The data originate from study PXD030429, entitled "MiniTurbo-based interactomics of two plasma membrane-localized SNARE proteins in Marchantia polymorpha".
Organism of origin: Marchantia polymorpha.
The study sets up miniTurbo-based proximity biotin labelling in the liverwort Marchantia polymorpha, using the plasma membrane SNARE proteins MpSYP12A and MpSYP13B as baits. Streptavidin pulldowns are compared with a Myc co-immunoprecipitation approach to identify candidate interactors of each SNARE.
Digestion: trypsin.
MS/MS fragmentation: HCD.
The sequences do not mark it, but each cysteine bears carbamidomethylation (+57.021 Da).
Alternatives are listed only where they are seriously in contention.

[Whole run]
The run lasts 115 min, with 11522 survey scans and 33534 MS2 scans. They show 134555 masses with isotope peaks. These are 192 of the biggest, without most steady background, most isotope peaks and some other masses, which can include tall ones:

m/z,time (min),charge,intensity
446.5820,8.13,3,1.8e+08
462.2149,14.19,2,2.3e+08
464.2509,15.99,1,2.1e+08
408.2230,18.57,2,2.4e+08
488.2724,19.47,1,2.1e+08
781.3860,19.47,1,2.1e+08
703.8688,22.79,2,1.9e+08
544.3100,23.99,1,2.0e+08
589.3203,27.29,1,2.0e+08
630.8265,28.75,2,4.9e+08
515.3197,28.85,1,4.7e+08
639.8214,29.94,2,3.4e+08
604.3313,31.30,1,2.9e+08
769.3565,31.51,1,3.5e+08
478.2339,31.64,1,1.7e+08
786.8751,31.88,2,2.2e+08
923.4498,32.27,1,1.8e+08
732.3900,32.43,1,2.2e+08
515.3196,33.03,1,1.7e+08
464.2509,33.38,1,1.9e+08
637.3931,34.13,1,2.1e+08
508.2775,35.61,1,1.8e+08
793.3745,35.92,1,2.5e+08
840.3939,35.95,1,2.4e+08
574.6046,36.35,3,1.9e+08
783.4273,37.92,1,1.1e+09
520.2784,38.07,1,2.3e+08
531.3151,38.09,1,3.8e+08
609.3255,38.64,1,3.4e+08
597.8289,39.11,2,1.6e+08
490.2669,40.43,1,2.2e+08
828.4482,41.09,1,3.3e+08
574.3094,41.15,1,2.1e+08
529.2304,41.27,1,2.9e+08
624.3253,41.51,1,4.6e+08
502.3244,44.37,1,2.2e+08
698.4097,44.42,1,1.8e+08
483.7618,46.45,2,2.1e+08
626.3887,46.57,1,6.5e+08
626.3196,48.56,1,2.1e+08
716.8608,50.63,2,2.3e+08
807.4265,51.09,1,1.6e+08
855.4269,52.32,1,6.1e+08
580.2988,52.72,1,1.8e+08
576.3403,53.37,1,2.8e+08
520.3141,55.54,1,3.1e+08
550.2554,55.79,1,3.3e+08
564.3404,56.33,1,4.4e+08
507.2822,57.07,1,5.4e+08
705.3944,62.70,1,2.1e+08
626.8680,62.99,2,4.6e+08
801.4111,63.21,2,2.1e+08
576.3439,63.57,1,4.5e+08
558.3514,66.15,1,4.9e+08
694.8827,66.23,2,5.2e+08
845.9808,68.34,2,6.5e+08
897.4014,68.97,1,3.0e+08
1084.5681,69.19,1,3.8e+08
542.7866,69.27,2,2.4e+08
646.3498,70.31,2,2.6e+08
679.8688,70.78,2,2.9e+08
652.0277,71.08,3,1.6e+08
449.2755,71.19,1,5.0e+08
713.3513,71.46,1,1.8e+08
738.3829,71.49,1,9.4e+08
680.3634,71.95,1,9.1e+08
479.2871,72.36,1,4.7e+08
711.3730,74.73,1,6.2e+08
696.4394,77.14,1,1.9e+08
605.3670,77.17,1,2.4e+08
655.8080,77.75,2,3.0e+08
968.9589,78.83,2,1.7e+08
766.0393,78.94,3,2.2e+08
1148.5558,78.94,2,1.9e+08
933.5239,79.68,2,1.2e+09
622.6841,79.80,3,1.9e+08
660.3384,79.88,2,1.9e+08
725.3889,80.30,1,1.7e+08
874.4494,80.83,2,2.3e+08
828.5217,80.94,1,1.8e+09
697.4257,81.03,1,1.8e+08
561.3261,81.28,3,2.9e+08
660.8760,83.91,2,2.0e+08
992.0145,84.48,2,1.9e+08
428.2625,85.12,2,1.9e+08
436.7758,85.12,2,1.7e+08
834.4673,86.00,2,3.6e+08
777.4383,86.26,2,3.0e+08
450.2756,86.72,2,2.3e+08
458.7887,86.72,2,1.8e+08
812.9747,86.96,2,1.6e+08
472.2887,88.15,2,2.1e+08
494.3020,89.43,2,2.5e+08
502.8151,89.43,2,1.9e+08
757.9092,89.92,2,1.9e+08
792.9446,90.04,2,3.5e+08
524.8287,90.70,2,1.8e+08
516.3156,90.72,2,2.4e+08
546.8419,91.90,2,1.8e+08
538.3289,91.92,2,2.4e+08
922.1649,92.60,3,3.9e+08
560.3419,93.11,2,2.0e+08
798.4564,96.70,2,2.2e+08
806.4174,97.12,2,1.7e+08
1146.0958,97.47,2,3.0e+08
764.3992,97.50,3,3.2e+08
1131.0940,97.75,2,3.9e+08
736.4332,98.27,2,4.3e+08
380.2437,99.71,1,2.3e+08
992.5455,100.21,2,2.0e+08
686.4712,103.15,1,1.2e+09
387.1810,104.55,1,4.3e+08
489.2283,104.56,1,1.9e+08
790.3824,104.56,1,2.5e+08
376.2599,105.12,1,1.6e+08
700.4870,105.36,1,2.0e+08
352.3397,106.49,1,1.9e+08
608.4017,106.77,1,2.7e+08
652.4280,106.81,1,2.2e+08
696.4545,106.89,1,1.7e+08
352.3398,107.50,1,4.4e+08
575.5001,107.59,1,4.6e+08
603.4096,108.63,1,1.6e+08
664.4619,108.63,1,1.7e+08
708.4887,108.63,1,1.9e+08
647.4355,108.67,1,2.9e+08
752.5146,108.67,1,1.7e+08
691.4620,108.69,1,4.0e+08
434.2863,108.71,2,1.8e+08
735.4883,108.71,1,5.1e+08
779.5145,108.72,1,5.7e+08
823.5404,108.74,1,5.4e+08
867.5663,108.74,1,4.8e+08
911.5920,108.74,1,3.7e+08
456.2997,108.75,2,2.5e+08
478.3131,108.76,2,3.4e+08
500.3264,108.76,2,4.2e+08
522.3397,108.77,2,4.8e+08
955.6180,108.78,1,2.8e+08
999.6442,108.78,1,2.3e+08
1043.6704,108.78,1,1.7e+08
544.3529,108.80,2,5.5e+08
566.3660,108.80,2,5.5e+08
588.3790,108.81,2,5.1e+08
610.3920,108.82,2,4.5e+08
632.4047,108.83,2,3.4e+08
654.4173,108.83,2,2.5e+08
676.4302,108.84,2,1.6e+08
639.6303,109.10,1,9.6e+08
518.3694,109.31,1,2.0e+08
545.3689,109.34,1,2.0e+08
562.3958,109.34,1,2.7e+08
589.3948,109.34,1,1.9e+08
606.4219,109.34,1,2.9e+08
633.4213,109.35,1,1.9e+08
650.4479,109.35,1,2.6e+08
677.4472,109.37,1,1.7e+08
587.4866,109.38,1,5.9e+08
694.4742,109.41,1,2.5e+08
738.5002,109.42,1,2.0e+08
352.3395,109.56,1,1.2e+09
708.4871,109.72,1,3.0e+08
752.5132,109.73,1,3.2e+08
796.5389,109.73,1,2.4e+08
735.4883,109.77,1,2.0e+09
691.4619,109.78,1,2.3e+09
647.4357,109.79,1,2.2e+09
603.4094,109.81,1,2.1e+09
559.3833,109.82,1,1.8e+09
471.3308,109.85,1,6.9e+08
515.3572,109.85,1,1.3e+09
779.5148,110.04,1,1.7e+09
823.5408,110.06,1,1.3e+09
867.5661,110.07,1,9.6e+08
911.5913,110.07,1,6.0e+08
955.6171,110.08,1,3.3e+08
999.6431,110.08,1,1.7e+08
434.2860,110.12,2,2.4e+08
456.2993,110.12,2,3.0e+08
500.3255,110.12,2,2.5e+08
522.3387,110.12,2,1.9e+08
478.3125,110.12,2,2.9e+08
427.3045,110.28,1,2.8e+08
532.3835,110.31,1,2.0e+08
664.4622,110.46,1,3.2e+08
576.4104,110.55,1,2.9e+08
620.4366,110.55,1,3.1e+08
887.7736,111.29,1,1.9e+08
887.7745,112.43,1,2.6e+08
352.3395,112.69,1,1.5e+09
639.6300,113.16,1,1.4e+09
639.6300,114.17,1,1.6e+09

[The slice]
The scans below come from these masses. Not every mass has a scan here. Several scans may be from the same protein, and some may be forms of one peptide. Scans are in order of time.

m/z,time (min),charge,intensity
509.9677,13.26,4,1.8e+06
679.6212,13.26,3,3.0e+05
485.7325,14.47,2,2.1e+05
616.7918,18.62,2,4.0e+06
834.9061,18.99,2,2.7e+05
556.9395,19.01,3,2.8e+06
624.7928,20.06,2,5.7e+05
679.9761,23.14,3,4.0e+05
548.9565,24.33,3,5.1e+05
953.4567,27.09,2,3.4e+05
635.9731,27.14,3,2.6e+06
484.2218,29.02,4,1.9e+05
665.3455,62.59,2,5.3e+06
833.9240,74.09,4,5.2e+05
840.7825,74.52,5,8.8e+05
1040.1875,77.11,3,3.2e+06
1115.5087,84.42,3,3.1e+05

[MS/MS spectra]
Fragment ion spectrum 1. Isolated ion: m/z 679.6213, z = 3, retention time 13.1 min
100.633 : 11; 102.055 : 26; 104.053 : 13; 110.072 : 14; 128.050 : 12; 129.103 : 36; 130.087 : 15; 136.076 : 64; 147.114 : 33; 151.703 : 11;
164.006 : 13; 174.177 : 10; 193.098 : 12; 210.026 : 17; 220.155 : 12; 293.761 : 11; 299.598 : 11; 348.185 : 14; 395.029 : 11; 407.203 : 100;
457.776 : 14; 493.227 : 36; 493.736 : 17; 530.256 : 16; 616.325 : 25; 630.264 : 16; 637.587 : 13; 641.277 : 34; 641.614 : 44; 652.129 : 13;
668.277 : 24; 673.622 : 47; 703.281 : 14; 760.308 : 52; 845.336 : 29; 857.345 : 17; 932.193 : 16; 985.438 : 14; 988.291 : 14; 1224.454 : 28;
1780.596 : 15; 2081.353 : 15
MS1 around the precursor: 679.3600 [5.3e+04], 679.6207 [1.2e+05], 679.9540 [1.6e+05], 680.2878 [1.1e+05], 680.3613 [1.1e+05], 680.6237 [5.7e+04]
What each peak is: 407.203 is y7++, 136.076 is imm. Y, 760.308 is b7, 673.622 is p-H2O+++, 641.614 is y17+++ isotope, 493.227 is y9++, 129.103 is y1-H2O, 641.277 is y17+++, 147.114 is y1, 845.336 is b15++, 1224.454 is b11, 102.055 is imm. E, 630.264 is y11-H2O++, 130.087 is y1-NH3, 348.185 is y3, 703.281 is b6, 110.072 is imm. H, 985.438 is y9, 104.053 is imm. M
Best hit: DRNEGMGYEGDGHRDNSK 90%
Protein: BAT2 N-terminal domain-containing protein (AXG93_1487s1160, A0A176WN51)

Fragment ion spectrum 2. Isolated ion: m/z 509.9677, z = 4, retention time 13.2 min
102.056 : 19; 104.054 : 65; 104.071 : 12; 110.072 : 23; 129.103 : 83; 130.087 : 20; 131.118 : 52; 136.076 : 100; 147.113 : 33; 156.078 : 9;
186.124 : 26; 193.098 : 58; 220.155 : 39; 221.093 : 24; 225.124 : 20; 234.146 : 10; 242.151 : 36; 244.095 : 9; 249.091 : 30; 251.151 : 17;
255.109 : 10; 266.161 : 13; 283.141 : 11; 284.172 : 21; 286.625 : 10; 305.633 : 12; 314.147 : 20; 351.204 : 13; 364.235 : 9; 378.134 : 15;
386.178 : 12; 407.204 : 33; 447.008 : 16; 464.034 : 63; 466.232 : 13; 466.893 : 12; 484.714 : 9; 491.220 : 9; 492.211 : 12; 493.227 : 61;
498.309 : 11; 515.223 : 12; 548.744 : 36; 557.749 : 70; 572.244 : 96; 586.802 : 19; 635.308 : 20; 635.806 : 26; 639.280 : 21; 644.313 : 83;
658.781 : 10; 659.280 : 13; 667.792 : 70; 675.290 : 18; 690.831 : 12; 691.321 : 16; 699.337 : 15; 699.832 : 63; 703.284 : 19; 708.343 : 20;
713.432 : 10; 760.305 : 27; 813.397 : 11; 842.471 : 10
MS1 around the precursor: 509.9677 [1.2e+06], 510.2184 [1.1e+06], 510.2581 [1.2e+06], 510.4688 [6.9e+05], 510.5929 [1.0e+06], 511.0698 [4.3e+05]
Same neutral mass as scan 1, in a different charge state and at about the same time. Recurring here: scan 1's b6, b7, y1, y7++ and y9++.
What each peak is: 136.076 is imm. Y, 572.244 is b5, 129.103 is y1-H2O, 557.749 is y10++, 667.792 is y12++, 104.054 is imm. M, 493.227 is y9++, 193.098 is internal GY-CO, 548.744 is y10-H2O++, 147.113 is y1, 407.204 is y7++, 760.305 is b7, 221.093 is internal GY, 110.072 is imm. H, 639.280 is y11++, 130.087 is y1-NH3, 703.284 is b6, 102.056 is imm. E, 675.290 is a6, 659.280 is y12-NH3++, 515.223 is b4, 386.178 is b3, 813.397 is y7, 234.146 is y2, 255.109 is b2-NH3, 658.781 is y12-H2O++, 286.625 is b5++, 484.714 is y9-NH3++, 244.095 is internal NE
Best hit: DRNEGMGYEGDGHRDNSK 99%
Protein: BAT2 N-terminal domain-containing protein (AXG93_1487s1160, A0A176WN51)

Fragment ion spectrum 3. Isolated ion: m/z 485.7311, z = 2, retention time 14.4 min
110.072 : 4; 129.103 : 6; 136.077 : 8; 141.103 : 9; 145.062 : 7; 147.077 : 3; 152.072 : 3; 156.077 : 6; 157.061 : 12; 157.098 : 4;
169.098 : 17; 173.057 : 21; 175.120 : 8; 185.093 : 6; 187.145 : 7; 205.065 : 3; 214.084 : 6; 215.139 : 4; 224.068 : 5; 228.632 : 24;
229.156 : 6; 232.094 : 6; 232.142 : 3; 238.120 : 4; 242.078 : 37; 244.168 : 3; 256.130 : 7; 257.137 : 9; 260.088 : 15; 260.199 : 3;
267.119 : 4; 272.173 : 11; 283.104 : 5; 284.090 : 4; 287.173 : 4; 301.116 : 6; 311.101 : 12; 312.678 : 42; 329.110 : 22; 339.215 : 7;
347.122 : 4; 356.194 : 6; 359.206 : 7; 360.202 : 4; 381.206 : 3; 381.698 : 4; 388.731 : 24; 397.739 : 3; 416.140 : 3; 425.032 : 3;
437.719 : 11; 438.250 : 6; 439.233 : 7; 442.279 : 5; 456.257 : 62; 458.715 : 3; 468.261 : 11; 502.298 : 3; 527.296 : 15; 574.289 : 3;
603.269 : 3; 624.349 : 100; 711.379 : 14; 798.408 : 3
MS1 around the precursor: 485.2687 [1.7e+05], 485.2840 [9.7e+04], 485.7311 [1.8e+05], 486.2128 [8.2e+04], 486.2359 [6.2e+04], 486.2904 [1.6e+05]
What each peak is: 624.349 is y6, 456.257 is y4, 312.678 is y6++, 242.078 is b3-H2O, 329.110 is b4-H2O, 173.057 is b2, 169.098 is internal PA, 527.296 is y5, 260.088 is b3, 711.379 is y7, 141.103 is internal PA-CO, 175.120 is y1, 439.233 is y4-NH3, 359.206 is y3, 256.130 is internal SPA, 145.062 is a2, 356.194 is y7++, 232.094 is a3, 438.250 is y4-H2O, 185.093 is internal SP, 157.098 is internal SP-CO, 238.120 is internal SPA-H2O, 347.122 is b4, 798.408 is y8
Best hit: DGSSPAPPSR 99%
Protein: BAT2 N-terminal domain-containing protein (AXG93_1487s1160, A0A176WN51)

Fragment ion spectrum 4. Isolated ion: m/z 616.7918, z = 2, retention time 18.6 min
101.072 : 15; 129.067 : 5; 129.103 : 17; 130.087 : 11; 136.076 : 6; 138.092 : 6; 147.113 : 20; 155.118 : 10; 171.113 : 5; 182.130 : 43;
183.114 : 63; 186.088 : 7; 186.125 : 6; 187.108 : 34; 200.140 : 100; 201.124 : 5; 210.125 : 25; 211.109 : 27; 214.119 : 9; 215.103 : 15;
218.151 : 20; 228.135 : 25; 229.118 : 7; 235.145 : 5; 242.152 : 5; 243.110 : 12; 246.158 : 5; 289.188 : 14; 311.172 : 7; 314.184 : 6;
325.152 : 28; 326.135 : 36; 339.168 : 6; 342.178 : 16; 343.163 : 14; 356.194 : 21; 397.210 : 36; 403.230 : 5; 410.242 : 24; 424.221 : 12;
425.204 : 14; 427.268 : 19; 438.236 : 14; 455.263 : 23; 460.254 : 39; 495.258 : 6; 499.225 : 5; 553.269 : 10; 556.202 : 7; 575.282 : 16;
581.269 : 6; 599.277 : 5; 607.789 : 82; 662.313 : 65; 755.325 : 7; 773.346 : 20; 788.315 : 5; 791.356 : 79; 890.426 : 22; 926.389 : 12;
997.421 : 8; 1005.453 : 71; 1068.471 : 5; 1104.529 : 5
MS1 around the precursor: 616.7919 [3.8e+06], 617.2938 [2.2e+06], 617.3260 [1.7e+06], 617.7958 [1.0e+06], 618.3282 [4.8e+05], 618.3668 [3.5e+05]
What each peak is: 200.140 is a2, 607.789 is p-H2O++, 791.356 is y8, 1005.453 is y10, 662.313 is y7, 460.254 is y5, 326.135 is b3-NH3, 187.108 is internal VD-CO, 325.152 is b3-H2O, 211.109 is b2-NH3, 228.135 is b2, 210.125 is b2-H2O, 890.426 is y9, 218.151 is y2, 147.113 is y1, 129.103 is y1-H2O, 575.282 is y6, 101.072 is a1, 215.103 is internal VD, 343.163 is b3, 425.204 is b4-NH3, 289.188 is y3, 424.221 is b4-H2O, 926.389 is b9-H2O, 243.110 is internal GNA, 130.087 is y1-NH3, 553.269 is b5-H2O, 997.421 is b10-H2O, 229.118 is internal VE, 186.088 is internal NA, 755.325 is b7-H2O, 1104.529 is y11, 201.124 is y2-NH3, 403.230 is y4, 1068.471 is b11-H2O
Best hit: QVDVESDGNAAK 99%
Protein: BAT2 N-terminal domain-containing protein (AXG93_1487s1160, A0A176WN51)

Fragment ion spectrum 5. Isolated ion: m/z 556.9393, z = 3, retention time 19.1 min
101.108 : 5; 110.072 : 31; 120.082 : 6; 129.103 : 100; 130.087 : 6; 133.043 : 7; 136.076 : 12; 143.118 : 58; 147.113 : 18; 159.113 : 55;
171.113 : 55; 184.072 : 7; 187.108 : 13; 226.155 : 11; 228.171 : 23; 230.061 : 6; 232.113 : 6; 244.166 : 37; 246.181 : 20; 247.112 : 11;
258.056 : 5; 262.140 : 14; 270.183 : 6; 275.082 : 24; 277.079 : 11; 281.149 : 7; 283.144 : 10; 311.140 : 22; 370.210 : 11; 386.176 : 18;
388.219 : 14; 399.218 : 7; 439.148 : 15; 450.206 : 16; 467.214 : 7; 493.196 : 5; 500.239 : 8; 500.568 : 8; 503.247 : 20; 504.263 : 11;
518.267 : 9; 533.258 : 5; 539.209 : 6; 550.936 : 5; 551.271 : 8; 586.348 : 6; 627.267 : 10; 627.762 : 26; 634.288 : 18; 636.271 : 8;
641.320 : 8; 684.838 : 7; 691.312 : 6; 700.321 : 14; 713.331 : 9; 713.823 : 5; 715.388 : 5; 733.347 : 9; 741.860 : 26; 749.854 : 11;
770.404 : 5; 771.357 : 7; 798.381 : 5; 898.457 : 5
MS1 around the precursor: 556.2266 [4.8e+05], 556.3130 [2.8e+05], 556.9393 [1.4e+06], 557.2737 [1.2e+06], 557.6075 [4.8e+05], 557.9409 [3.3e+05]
What each peak is: 129.103 is y1-H2O, 159.113 is a2, 244.166 is y2, 110.072 is imm. H, 741.860 is y12++, 147.113 is y1, 187.108 is b2, 226.155 is y2-H2O, 283.144 is b3-H2O, 733.347 is y12-NH3++, 713.331 is b12++, 551.271 is p-NH3+++, 641.320 is y10++, 684.838 is y11++, 586.348 is y4, 130.087 is y1-NH3, 715.388 is y5, 101.108 is imm. K, 550.936 is p-H2O+++
Best hit: SVNSHDGEKEWRPK 99%
Protein: BAT2 N-terminal domain-containing protein (AXG93_1487s1160, A0A176WN51)

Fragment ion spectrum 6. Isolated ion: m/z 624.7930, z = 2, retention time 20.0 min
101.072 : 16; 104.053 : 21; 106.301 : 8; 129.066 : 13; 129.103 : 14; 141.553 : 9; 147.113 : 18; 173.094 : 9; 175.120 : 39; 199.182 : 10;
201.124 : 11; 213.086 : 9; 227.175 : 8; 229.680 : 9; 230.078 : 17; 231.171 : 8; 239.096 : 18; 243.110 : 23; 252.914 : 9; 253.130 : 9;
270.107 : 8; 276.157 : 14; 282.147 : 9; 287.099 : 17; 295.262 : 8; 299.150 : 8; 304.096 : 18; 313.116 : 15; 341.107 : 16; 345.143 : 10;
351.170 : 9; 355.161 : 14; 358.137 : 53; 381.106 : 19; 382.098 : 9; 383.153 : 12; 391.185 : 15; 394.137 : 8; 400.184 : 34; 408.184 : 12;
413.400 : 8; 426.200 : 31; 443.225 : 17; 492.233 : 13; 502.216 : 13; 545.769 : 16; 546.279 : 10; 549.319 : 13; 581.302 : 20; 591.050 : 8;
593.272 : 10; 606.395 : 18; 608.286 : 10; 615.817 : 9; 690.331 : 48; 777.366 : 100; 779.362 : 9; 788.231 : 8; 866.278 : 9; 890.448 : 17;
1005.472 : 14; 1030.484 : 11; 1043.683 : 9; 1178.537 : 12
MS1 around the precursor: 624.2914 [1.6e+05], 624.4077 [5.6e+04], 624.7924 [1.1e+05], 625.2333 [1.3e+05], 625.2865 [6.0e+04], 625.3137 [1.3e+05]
What each peak is: 777.366 is y7, 358.137 is b4, 690.331 is y6, 400.184 is internal GNDI, 243.110 is b3, 147.113 is y1, 890.448 is y8, 287.099 is internal GND, 341.107 is b4-NH3, 101.072 is a2, 391.185 is y3, 129.103 is y1-H2O, 1005.472 is y9, 276.157 is y2, 492.233 is y4, 129.066 is b2, 593.272 is y5
Best hit: AGNDISPTTDEK isolated at M+1 99%
Protein: BAT2 N-terminal domain-containing protein (AXG93_1487s1160, A0A176WN51)

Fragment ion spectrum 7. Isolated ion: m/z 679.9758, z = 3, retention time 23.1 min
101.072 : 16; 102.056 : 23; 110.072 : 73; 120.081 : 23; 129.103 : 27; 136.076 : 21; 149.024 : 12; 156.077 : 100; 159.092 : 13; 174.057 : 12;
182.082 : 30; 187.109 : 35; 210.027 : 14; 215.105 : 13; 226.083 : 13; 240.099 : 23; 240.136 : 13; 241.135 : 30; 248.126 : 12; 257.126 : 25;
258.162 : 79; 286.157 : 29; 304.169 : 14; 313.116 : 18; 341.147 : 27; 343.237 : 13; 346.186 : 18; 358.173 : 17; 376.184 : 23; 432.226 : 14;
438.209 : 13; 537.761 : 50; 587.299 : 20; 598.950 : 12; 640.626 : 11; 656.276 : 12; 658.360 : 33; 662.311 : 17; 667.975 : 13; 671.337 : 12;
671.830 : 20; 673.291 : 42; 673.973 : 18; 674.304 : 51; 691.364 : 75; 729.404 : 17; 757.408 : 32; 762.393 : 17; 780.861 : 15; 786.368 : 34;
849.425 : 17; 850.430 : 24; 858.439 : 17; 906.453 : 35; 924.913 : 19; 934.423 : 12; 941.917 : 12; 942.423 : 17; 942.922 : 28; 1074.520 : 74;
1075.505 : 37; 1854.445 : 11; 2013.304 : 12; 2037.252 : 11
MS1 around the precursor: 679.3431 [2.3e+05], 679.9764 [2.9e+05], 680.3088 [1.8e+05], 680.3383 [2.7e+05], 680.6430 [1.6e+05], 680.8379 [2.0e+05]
What each peak is: 156.077 is y1, 691.364 is y6, 1074.520 is y11-NH3, 110.072 is imm. H, 674.304 is p-NH3+++, 537.761 is y11-NH3++, 906.453 is y9, 942.922 is b19++ 2nd isotope, 102.056 is a1, 120.081 is imm. F, 673.973 is p-H2O+++, 313.116 is b3-H2O, 346.186 is y6++, 849.425 is y8, 942.423 is b19++ isotope, 762.393 is y7, 101.072 is imm. Q, 780.861 is y16++, 226.083 is b2-H2O, 438.209 is y4, 598.950 is y18+++, 941.917 is b19++
Best hit: ENSFSHTSGNAGSAPRPGQH 90%
Protein: BAT2 N-terminal domain-containing protein (AXG93_1487s1160, A0A176WN51)

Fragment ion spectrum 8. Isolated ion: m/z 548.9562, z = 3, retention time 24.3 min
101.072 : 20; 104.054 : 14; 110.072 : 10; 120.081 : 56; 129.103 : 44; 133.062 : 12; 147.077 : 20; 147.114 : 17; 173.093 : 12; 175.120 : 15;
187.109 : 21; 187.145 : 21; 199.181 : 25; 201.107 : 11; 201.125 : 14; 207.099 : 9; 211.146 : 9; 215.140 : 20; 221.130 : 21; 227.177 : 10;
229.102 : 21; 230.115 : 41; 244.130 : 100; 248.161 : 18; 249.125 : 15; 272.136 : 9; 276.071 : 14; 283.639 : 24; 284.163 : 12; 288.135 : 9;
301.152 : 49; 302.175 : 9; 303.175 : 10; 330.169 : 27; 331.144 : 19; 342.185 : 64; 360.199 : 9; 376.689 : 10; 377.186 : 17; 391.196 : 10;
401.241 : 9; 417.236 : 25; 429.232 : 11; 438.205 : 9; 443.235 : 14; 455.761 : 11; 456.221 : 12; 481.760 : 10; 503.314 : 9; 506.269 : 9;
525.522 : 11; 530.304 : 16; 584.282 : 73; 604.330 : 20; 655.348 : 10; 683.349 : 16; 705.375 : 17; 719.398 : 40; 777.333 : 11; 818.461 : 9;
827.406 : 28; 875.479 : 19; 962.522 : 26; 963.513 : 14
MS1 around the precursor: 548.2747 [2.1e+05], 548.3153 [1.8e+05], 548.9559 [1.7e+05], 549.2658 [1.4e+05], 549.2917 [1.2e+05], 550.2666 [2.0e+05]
What each peak is: 244.130 is internal VSG, 584.282 is b5, 129.103 is y1-H2O, 719.398 is y6, 827.406 is b8, 962.522 is y9, 283.639 is b5-H2O++, 101.072 is imm. Q, 875.479 is y8, 377.186 is b7-NH3++, 147.114 is y1, 683.349 is b6, 456.221 is b4, 429.232 is y8-H2O++, 376.689 is b7-H2O++, 481.760 is y9++, 818.461 is y7, 360.199 is y6++, 272.136 is b2, 438.205 is b4-H2O, 503.314 is y4
Best hit: RDPSQVSGVSEEKVK 99%
Protein: BAT2 N-terminal domain-containing protein (AXG93_1487s1160, A0A176WN51)

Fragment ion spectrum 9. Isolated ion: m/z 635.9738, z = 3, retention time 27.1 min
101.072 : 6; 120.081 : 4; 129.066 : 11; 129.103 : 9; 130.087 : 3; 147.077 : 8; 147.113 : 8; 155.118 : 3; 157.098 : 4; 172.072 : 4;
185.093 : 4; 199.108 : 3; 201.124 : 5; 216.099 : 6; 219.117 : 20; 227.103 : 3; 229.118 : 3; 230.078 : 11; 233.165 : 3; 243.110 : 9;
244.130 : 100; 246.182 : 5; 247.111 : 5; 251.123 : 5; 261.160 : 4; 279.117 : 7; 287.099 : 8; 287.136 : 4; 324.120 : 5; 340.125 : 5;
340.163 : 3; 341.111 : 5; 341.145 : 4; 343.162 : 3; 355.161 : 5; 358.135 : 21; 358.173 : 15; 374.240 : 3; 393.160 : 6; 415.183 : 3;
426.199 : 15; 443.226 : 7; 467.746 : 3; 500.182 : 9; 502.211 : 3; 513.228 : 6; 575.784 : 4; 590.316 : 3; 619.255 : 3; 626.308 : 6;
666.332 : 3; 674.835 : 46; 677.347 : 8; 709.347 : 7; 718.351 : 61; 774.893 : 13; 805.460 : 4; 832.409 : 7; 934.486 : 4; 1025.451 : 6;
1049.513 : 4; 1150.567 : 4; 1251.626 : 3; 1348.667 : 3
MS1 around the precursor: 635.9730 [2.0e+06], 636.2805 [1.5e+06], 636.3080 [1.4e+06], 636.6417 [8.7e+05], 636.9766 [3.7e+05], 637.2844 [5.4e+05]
What each peak is: 718.351 is y13++, 674.835 is y12++, 358.135 is b4, 774.893 is y14++, 230.078 is internal ND, 129.066 is b2, 129.103 is y1-H2O, 243.110 is b3, 287.099 is internal GND, 147.113 is y1, 677.347 is y6, 832.409 is y15++, 709.347 is y13-H2O++, 101.072 is a2, 626.308 is y11++, 201.124 is internal IS, 246.182 is y2, 341.111 is b4-NH3, 340.125 is b4-H2O, 1150.567 is y10, 157.098 is internal SP-CO, 1049.513 is y9, 172.072 is internal GN, 185.093 is internal SP, 575.784 is y10++, 934.486 is y8, 415.183 is internal PTTD, 229.118 is internal DI, 1348.667 is y12, 374.240 is y3, 343.162 is internal NDI, 130.087 is y1-NH3, 199.108 is internal PT, 590.316 is y5, 467.746 is y8++
Best hit: AGNDISPTTDEKSSEQVK 99%
Protein: BAT2 N-terminal domain-containing protein (AXG93_1487s1160, A0A176WN51)

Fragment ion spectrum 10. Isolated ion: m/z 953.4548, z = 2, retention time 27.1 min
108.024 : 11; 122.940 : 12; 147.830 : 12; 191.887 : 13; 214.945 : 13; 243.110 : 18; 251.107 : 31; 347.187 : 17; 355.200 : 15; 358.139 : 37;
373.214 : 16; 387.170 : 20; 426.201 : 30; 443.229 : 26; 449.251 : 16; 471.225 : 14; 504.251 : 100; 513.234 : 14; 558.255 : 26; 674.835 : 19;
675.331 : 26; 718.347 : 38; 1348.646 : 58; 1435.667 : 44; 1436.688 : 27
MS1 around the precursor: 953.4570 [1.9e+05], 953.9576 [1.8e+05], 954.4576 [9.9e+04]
The same neutral mass as scan 9, at another charge and at about the same time. Shared peaks include that scan's b3, b4, y12, y12++ and y13++.
What each peak is: 1348.646 is y12, 1435.667 is y13, 718.347 is y13++, 358.139 is b4, 558.255 is b6, 675.331 is y12++ isotope, 443.229 is a5, 674.835 is y12++, 243.110 is b3, 471.225 is b5
Best hit: AGNDISPTTDEKSSEQVK 60%
Protein: BAT2 N-terminal domain-containing protein (AXG93_1487s1160, A0A176WN51), if the peptide is right

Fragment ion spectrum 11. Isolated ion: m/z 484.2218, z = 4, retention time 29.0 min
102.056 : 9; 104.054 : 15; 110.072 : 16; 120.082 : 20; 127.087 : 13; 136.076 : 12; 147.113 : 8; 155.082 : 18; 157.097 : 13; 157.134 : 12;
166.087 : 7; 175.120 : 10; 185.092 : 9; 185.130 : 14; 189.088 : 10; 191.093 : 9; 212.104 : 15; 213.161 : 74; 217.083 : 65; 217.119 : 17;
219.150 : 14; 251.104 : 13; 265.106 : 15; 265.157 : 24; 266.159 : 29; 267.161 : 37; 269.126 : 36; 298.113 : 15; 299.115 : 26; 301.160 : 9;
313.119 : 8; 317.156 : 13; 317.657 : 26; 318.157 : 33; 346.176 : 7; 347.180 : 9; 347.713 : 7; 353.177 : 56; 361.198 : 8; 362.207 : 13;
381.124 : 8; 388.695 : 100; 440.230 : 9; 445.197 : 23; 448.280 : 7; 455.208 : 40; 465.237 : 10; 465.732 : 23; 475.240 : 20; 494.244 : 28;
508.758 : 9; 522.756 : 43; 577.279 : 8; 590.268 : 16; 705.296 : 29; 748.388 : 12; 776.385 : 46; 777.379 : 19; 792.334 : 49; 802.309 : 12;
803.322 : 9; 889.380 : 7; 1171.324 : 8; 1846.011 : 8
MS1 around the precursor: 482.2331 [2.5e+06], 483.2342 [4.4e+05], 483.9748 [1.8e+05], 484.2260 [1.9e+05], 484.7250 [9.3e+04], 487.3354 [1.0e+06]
What each peak is: 388.695 is b8++, 353.177 is b7++, 792.334 is y6, 776.385 is b8, 522.756 is b12++, 269.126 is b2-NH3, 318.157 is b6++ isotope, 705.296 is y5, 494.244 is b11++, 317.657 is b6++, 465.732 is b10++, 445.197 is y7++, 475.240 is y3, 155.082 is internal PG, 110.072 is imm. H, 590.268 is y4, 212.104 is b6+++, 157.097 is internal PS-CO, 127.087 is internal PG-CO, 748.388 is a8, 175.120 is y1, 440.230 is b4, 185.092 is internal PS, 102.056 is imm. E, 361.198 is y2, 577.279 is b5, 889.380 is y7
Best hit: REPGHGAAPGGGPSDDNWR isolated at M+1 99%
Protein: BAT2 N-terminal domain-containing protein (AXG93_1487s1160, A0A176WN51)

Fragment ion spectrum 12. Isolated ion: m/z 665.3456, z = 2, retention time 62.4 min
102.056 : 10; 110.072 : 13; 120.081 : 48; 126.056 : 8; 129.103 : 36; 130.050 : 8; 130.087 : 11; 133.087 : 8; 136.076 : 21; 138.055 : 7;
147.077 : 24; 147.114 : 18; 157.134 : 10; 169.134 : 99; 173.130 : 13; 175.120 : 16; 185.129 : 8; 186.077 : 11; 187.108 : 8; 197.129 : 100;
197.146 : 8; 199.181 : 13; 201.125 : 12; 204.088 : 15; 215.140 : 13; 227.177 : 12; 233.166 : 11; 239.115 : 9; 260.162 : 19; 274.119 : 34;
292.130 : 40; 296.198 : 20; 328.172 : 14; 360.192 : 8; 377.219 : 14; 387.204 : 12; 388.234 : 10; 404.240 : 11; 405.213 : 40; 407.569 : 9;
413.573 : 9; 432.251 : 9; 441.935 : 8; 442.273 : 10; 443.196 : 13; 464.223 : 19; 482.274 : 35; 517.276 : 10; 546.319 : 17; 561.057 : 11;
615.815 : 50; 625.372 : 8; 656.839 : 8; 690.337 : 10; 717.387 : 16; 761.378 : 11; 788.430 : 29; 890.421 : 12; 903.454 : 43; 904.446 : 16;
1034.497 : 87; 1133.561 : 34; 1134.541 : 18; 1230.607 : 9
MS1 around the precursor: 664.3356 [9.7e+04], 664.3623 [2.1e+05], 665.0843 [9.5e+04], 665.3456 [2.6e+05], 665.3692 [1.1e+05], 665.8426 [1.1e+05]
What each peak is: 197.129 is b2, 169.134 is a2, 1034.497 is y9, 615.815 is y11++, 903.454 is y8, 1133.561 is y10, 788.430 is y7, 296.198 is b3, 175.120 is y1, 717.387 is y6, 328.172 is internal PVM, 173.130 is internal SL-CO, 443.196 is internal PVMD, 201.125 is internal SL, 102.056 is imm. E, 517.276 is y4, 388.234 is y3, 1230.607 is y11, 656.839 is p-NH3++
Best hit: VPVMDASLEVNR 99%
Protein: BAT2 N-terminal domain-containing protein (AXG93_1487s1160, A0A176WN51)

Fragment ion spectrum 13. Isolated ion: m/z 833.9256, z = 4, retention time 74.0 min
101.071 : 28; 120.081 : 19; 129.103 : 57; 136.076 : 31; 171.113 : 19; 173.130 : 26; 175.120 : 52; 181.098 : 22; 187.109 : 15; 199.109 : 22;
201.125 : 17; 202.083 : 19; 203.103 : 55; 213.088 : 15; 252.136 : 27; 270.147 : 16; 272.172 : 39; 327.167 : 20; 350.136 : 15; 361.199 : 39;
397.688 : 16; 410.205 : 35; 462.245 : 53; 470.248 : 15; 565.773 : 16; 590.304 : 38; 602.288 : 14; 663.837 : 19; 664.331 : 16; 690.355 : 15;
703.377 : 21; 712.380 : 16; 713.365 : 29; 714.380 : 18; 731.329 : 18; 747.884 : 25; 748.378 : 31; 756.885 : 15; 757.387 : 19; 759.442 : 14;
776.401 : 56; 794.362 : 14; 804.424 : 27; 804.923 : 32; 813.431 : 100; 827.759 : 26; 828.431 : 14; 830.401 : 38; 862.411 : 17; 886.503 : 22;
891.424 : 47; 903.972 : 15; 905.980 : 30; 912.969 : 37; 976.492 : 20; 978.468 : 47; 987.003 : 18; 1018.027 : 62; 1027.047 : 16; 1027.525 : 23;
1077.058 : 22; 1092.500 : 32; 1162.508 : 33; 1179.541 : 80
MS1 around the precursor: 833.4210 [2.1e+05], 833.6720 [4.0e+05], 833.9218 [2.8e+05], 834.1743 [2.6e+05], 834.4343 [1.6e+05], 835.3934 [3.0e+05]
What each peak is: 813.431 is b16++, 1179.541 is y10, 1018.027 is b21-H2O++, 776.401 is y6, 462.245 is y3, 175.120 is y1, 978.468 is y8, 891.424 is y7, 361.199 is y2, 590.304 is y4, 830.401 is b8, 1162.508 is y10-NH3, 804.923 is b16-NH3++, 1092.500 is y9, 748.378 is b15-NH3++, 713.365 is b14++, 101.071 is imm. Q, 804.424 is b16-H2O++, 252.136 is internal PTA-H2O, 173.130 is internal SL-CO, 747.884 is b15-H2O++, 181.098 is internal PT-H2O, 199.109 is internal PT, 327.167 is internal PTAG, 976.492 is b20++, 663.837 is b13++, 171.113 is internal PT-CO, 757.387 is b15++ isotope, 202.083 is internal SN, 731.329 is b7, 201.125 is internal SL, 270.147 is internal PTA, 565.773 is b11++, 1027.047 is b21++, 187.109 is internal VS, 756.885 is b15++, 903.972 is b18-NH3++, 602.288 is b6
Best hit: GRVSSDEVKDGPVVSLPTAGTVSNSDSVQTWR isolated at M+2 99%
Protein: BAT2 N-terminal domain-containing protein (AXG93_1487s1160, A0A176WN51)

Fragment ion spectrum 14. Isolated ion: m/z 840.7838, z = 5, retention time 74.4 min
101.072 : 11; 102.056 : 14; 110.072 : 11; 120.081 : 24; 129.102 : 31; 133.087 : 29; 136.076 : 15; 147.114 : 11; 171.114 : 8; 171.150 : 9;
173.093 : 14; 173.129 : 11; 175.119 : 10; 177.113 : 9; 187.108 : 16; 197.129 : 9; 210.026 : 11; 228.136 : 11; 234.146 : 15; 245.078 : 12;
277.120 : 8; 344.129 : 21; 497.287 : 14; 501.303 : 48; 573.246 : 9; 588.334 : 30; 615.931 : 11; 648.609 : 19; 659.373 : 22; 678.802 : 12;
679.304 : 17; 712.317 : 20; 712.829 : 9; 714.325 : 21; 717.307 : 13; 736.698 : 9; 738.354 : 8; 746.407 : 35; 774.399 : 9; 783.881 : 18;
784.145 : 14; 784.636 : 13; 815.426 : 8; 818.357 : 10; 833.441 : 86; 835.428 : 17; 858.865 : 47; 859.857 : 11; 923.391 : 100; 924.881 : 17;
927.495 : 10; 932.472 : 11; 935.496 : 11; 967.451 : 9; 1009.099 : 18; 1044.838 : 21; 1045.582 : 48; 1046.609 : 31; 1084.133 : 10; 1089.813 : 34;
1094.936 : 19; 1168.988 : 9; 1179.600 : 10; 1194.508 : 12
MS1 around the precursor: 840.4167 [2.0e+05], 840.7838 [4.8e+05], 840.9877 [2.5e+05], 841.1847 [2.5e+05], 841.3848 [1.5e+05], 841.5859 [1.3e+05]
What each peak is: 923.391 is b18++, 833.441 is y9, 501.303 is y5, 858.865 is b17++, 746.407 is y8, 1089.813 is b30+++, 129.102 is y1-H2O, 588.334 is y6, 120.081 is imm. F, 659.373 is y7, 714.325 is b14++, 344.129 is internal PMD, 1094.936 is b21++, 679.304 is b13++ isotope, 187.108 is internal VS, 234.146 is y2, 102.056 is imm. E, 717.307 is internal PVFEED, 678.802 is b13++, 245.078 is internal DE, 932.472 is y18++, 615.931 is b18+++, 147.114 is y1, 110.072 is imm. H, 197.129 is internal PV, 171.114 is internal GL, 277.120 is internal FE, 815.426 is y9-H2O
Best hit: SSHHGGHRDWGAAASSDEPMDFSKPVFEEDVSSASPGLSK isolated at M+1 90%
Protein: BAT2 N-terminal domain-containing protein (AXG93_1487s1160, A0A176WN51)

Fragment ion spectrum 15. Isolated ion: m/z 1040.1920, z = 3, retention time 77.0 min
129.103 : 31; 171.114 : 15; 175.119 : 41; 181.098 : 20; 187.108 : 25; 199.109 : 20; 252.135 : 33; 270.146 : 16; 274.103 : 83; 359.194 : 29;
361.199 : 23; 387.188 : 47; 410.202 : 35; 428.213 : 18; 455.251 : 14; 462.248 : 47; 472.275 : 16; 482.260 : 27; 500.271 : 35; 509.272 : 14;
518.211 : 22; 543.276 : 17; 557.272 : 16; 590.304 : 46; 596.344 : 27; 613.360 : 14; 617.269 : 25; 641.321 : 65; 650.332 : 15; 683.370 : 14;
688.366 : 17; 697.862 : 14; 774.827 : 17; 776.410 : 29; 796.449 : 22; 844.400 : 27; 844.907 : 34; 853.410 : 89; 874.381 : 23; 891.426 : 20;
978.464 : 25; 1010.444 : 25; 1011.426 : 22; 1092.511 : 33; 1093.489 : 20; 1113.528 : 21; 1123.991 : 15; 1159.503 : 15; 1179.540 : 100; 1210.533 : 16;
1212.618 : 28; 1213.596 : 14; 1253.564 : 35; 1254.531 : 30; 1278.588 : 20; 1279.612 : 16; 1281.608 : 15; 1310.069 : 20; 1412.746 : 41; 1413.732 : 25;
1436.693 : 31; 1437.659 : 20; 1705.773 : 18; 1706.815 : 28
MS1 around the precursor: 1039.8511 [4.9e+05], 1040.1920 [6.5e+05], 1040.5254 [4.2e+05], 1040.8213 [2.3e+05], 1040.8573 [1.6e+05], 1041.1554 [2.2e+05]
What each peak is: 1179.540 is y10, 853.410 is y16++, 641.321 is b13-H2O++, 462.248 is y3, 590.304 is y4, 1412.746 is b14, 175.119 is y1, 844.907 is y16-NH3++, 252.135 is internal PTA-H2O, 1092.511 is y9, 1436.693 is y13, 776.410 is y6, 1212.618 is b12, 844.400 is y16-H2O++, 978.464 is y8, 617.269 is b6, 187.108 is b2, 361.199 is y2, 518.211 is b5, 1113.528 is b11, 891.426 is y7, 1278.588 is y11, 181.098 is internal PT-H2O, 199.109 is internal PT, 428.213 is internal PTAGT, 557.272 is b11++, 270.146 is internal PTA, 650.332 is b13++, 1281.608 is b13-H2O, 171.114 is internal PT-CO, 697.862 is b14-H2O++
Best hit: VSSDEVKDGPVVSLPTAGTVSNSDSVQTWR isolated at M+1 90%
Protein: BAT2 N-terminal domain-containing protein (AXG93_1487s1160, A0A176WN51)

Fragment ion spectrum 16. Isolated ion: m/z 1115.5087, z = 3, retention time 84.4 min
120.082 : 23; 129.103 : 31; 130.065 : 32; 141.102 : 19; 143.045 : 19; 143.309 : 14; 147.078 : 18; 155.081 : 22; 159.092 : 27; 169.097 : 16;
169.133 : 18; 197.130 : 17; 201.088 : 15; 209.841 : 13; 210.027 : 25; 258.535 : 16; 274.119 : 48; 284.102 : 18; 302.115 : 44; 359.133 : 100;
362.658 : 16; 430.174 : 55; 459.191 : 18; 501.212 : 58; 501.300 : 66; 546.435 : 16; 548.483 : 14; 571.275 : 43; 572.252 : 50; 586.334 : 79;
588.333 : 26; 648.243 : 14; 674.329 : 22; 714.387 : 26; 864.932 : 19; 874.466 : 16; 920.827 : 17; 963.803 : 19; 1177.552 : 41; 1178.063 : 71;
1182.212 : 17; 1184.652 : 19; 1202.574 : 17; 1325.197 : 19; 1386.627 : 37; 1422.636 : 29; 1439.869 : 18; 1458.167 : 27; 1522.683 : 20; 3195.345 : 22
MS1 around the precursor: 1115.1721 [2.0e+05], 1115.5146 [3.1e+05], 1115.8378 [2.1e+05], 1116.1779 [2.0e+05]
What each peak is: 359.133 is b3, 1178.063 is y22++ isotope, 501.300 is y5, 501.212 is b5, 430.174 is b4, 572.252 is b6, 274.119 is a2, 302.115 is b2, 1177.552 is y22++, 1386.627 is y26++, 129.103 is y1-H2O, 159.092 is imm. W, 588.333 is y6, 120.082 is imm. F, 155.081 is internal PG, 169.133 is internal PV-CO, 284.102 is b2-H2O, 197.130 is internal PV
Best hit: DWGAAASSDEPMDFSKPVFEEDVSSASPGLSK isolated at M+1 90%
Protein: BAT2 N-terminal domain-containing protein (AXG93_1487s1160, A0A176WN51)

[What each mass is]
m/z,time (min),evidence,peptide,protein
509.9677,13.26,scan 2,DRNEGMGYEGDGHRDNSK,BAT2 N-terminal domain-containing protein (A0A176WN51)
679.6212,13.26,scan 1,DRNEGMGYEGDGHRDNSK,BAT2 N-terminal domain-containing protein (A0A176WN51)
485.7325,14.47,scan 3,DGSSPAPPSR,BAT2 N-terminal domain-containing protein (A0A176WN51)
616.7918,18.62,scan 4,QVDVESDGNAAK,BAT2 N-terminal domain-containing protein (A0A176WN51)
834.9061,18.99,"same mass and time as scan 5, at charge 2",SVNSHDGEKEWRPK,BAT2 N-terminal domain-containing protein (A0A176WN51)
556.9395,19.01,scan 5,SVNSHDGEKEWRPK,BAT2 N-terminal domain-containing protein (A0A176WN51)
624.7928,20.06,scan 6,AGNDISPTTDEK isolated at M+1,BAT2 N-terminal domain-containing protein (A0A176WN51)
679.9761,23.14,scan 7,ENSFSHTSGNAGSAPRPGQH,BAT2 N-terminal domain-containing protein (A0A176WN51)
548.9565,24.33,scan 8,RDPSQVSGVSEEKVK,BAT2 N-terminal domain-containing protein (A0A176WN51)
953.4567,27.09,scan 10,AGNDISPTTDEKSSEQVK (uncertain),"BAT2 N-terminal domain-containing protein (A0A176WN51), if the peptide is right"
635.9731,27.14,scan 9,AGNDISPTTDEKSSEQVK,BAT2 N-terminal domain-containing protein (A0A176WN51)
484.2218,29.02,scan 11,REPGHGAAPGGGPSDDNWR isolated at M+1,BAT2 N-terminal domain-containing protein (A0A176WN51)
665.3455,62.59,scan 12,VPVMDASLEVNR,BAT2 N-terminal domain-containing protein (A0A176WN51)
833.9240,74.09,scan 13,GRVSSDEVKDGPVVSLPTAGTVSNSDSVQTWR isolated at M+2,BAT2 N-terminal domain-containing protein (A0A176WN51)
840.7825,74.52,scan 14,SSHHGGHRDWGAAASSDEPMDFSKPVFEEDVSSASPGLSK isolated at M+1,BAT2 N-terminal domain-containing protein (A0A176WN51)
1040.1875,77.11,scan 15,VSSDEVKDGPVVSLPTAGTVSNSDSVQTWR isolated at M+1,BAT2 N-terminal domain-containing protein (A0A176WN51)
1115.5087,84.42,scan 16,DWGAAASSDEPMDFSKPVFEEDVSSASPGLSK isolated at M+1,BAT2 N-terminal domain-containing protein (A0A176WN51)

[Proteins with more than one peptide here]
- Scans 1, 2, 3, 4, 5, 6, 7, 8, 9, 11, 12, 13, 14, 15 and 16: 14 peptides of BAT2 N-terminal domain-containing protein (AXG93_1487s1160, A0A176WN51). These scans cover residues 334-352, 514-531, 595-634, 642-659, 661-719, 754-763, 786-805 and 913-938 of its 2053 residues. Scan 10 may belong here too.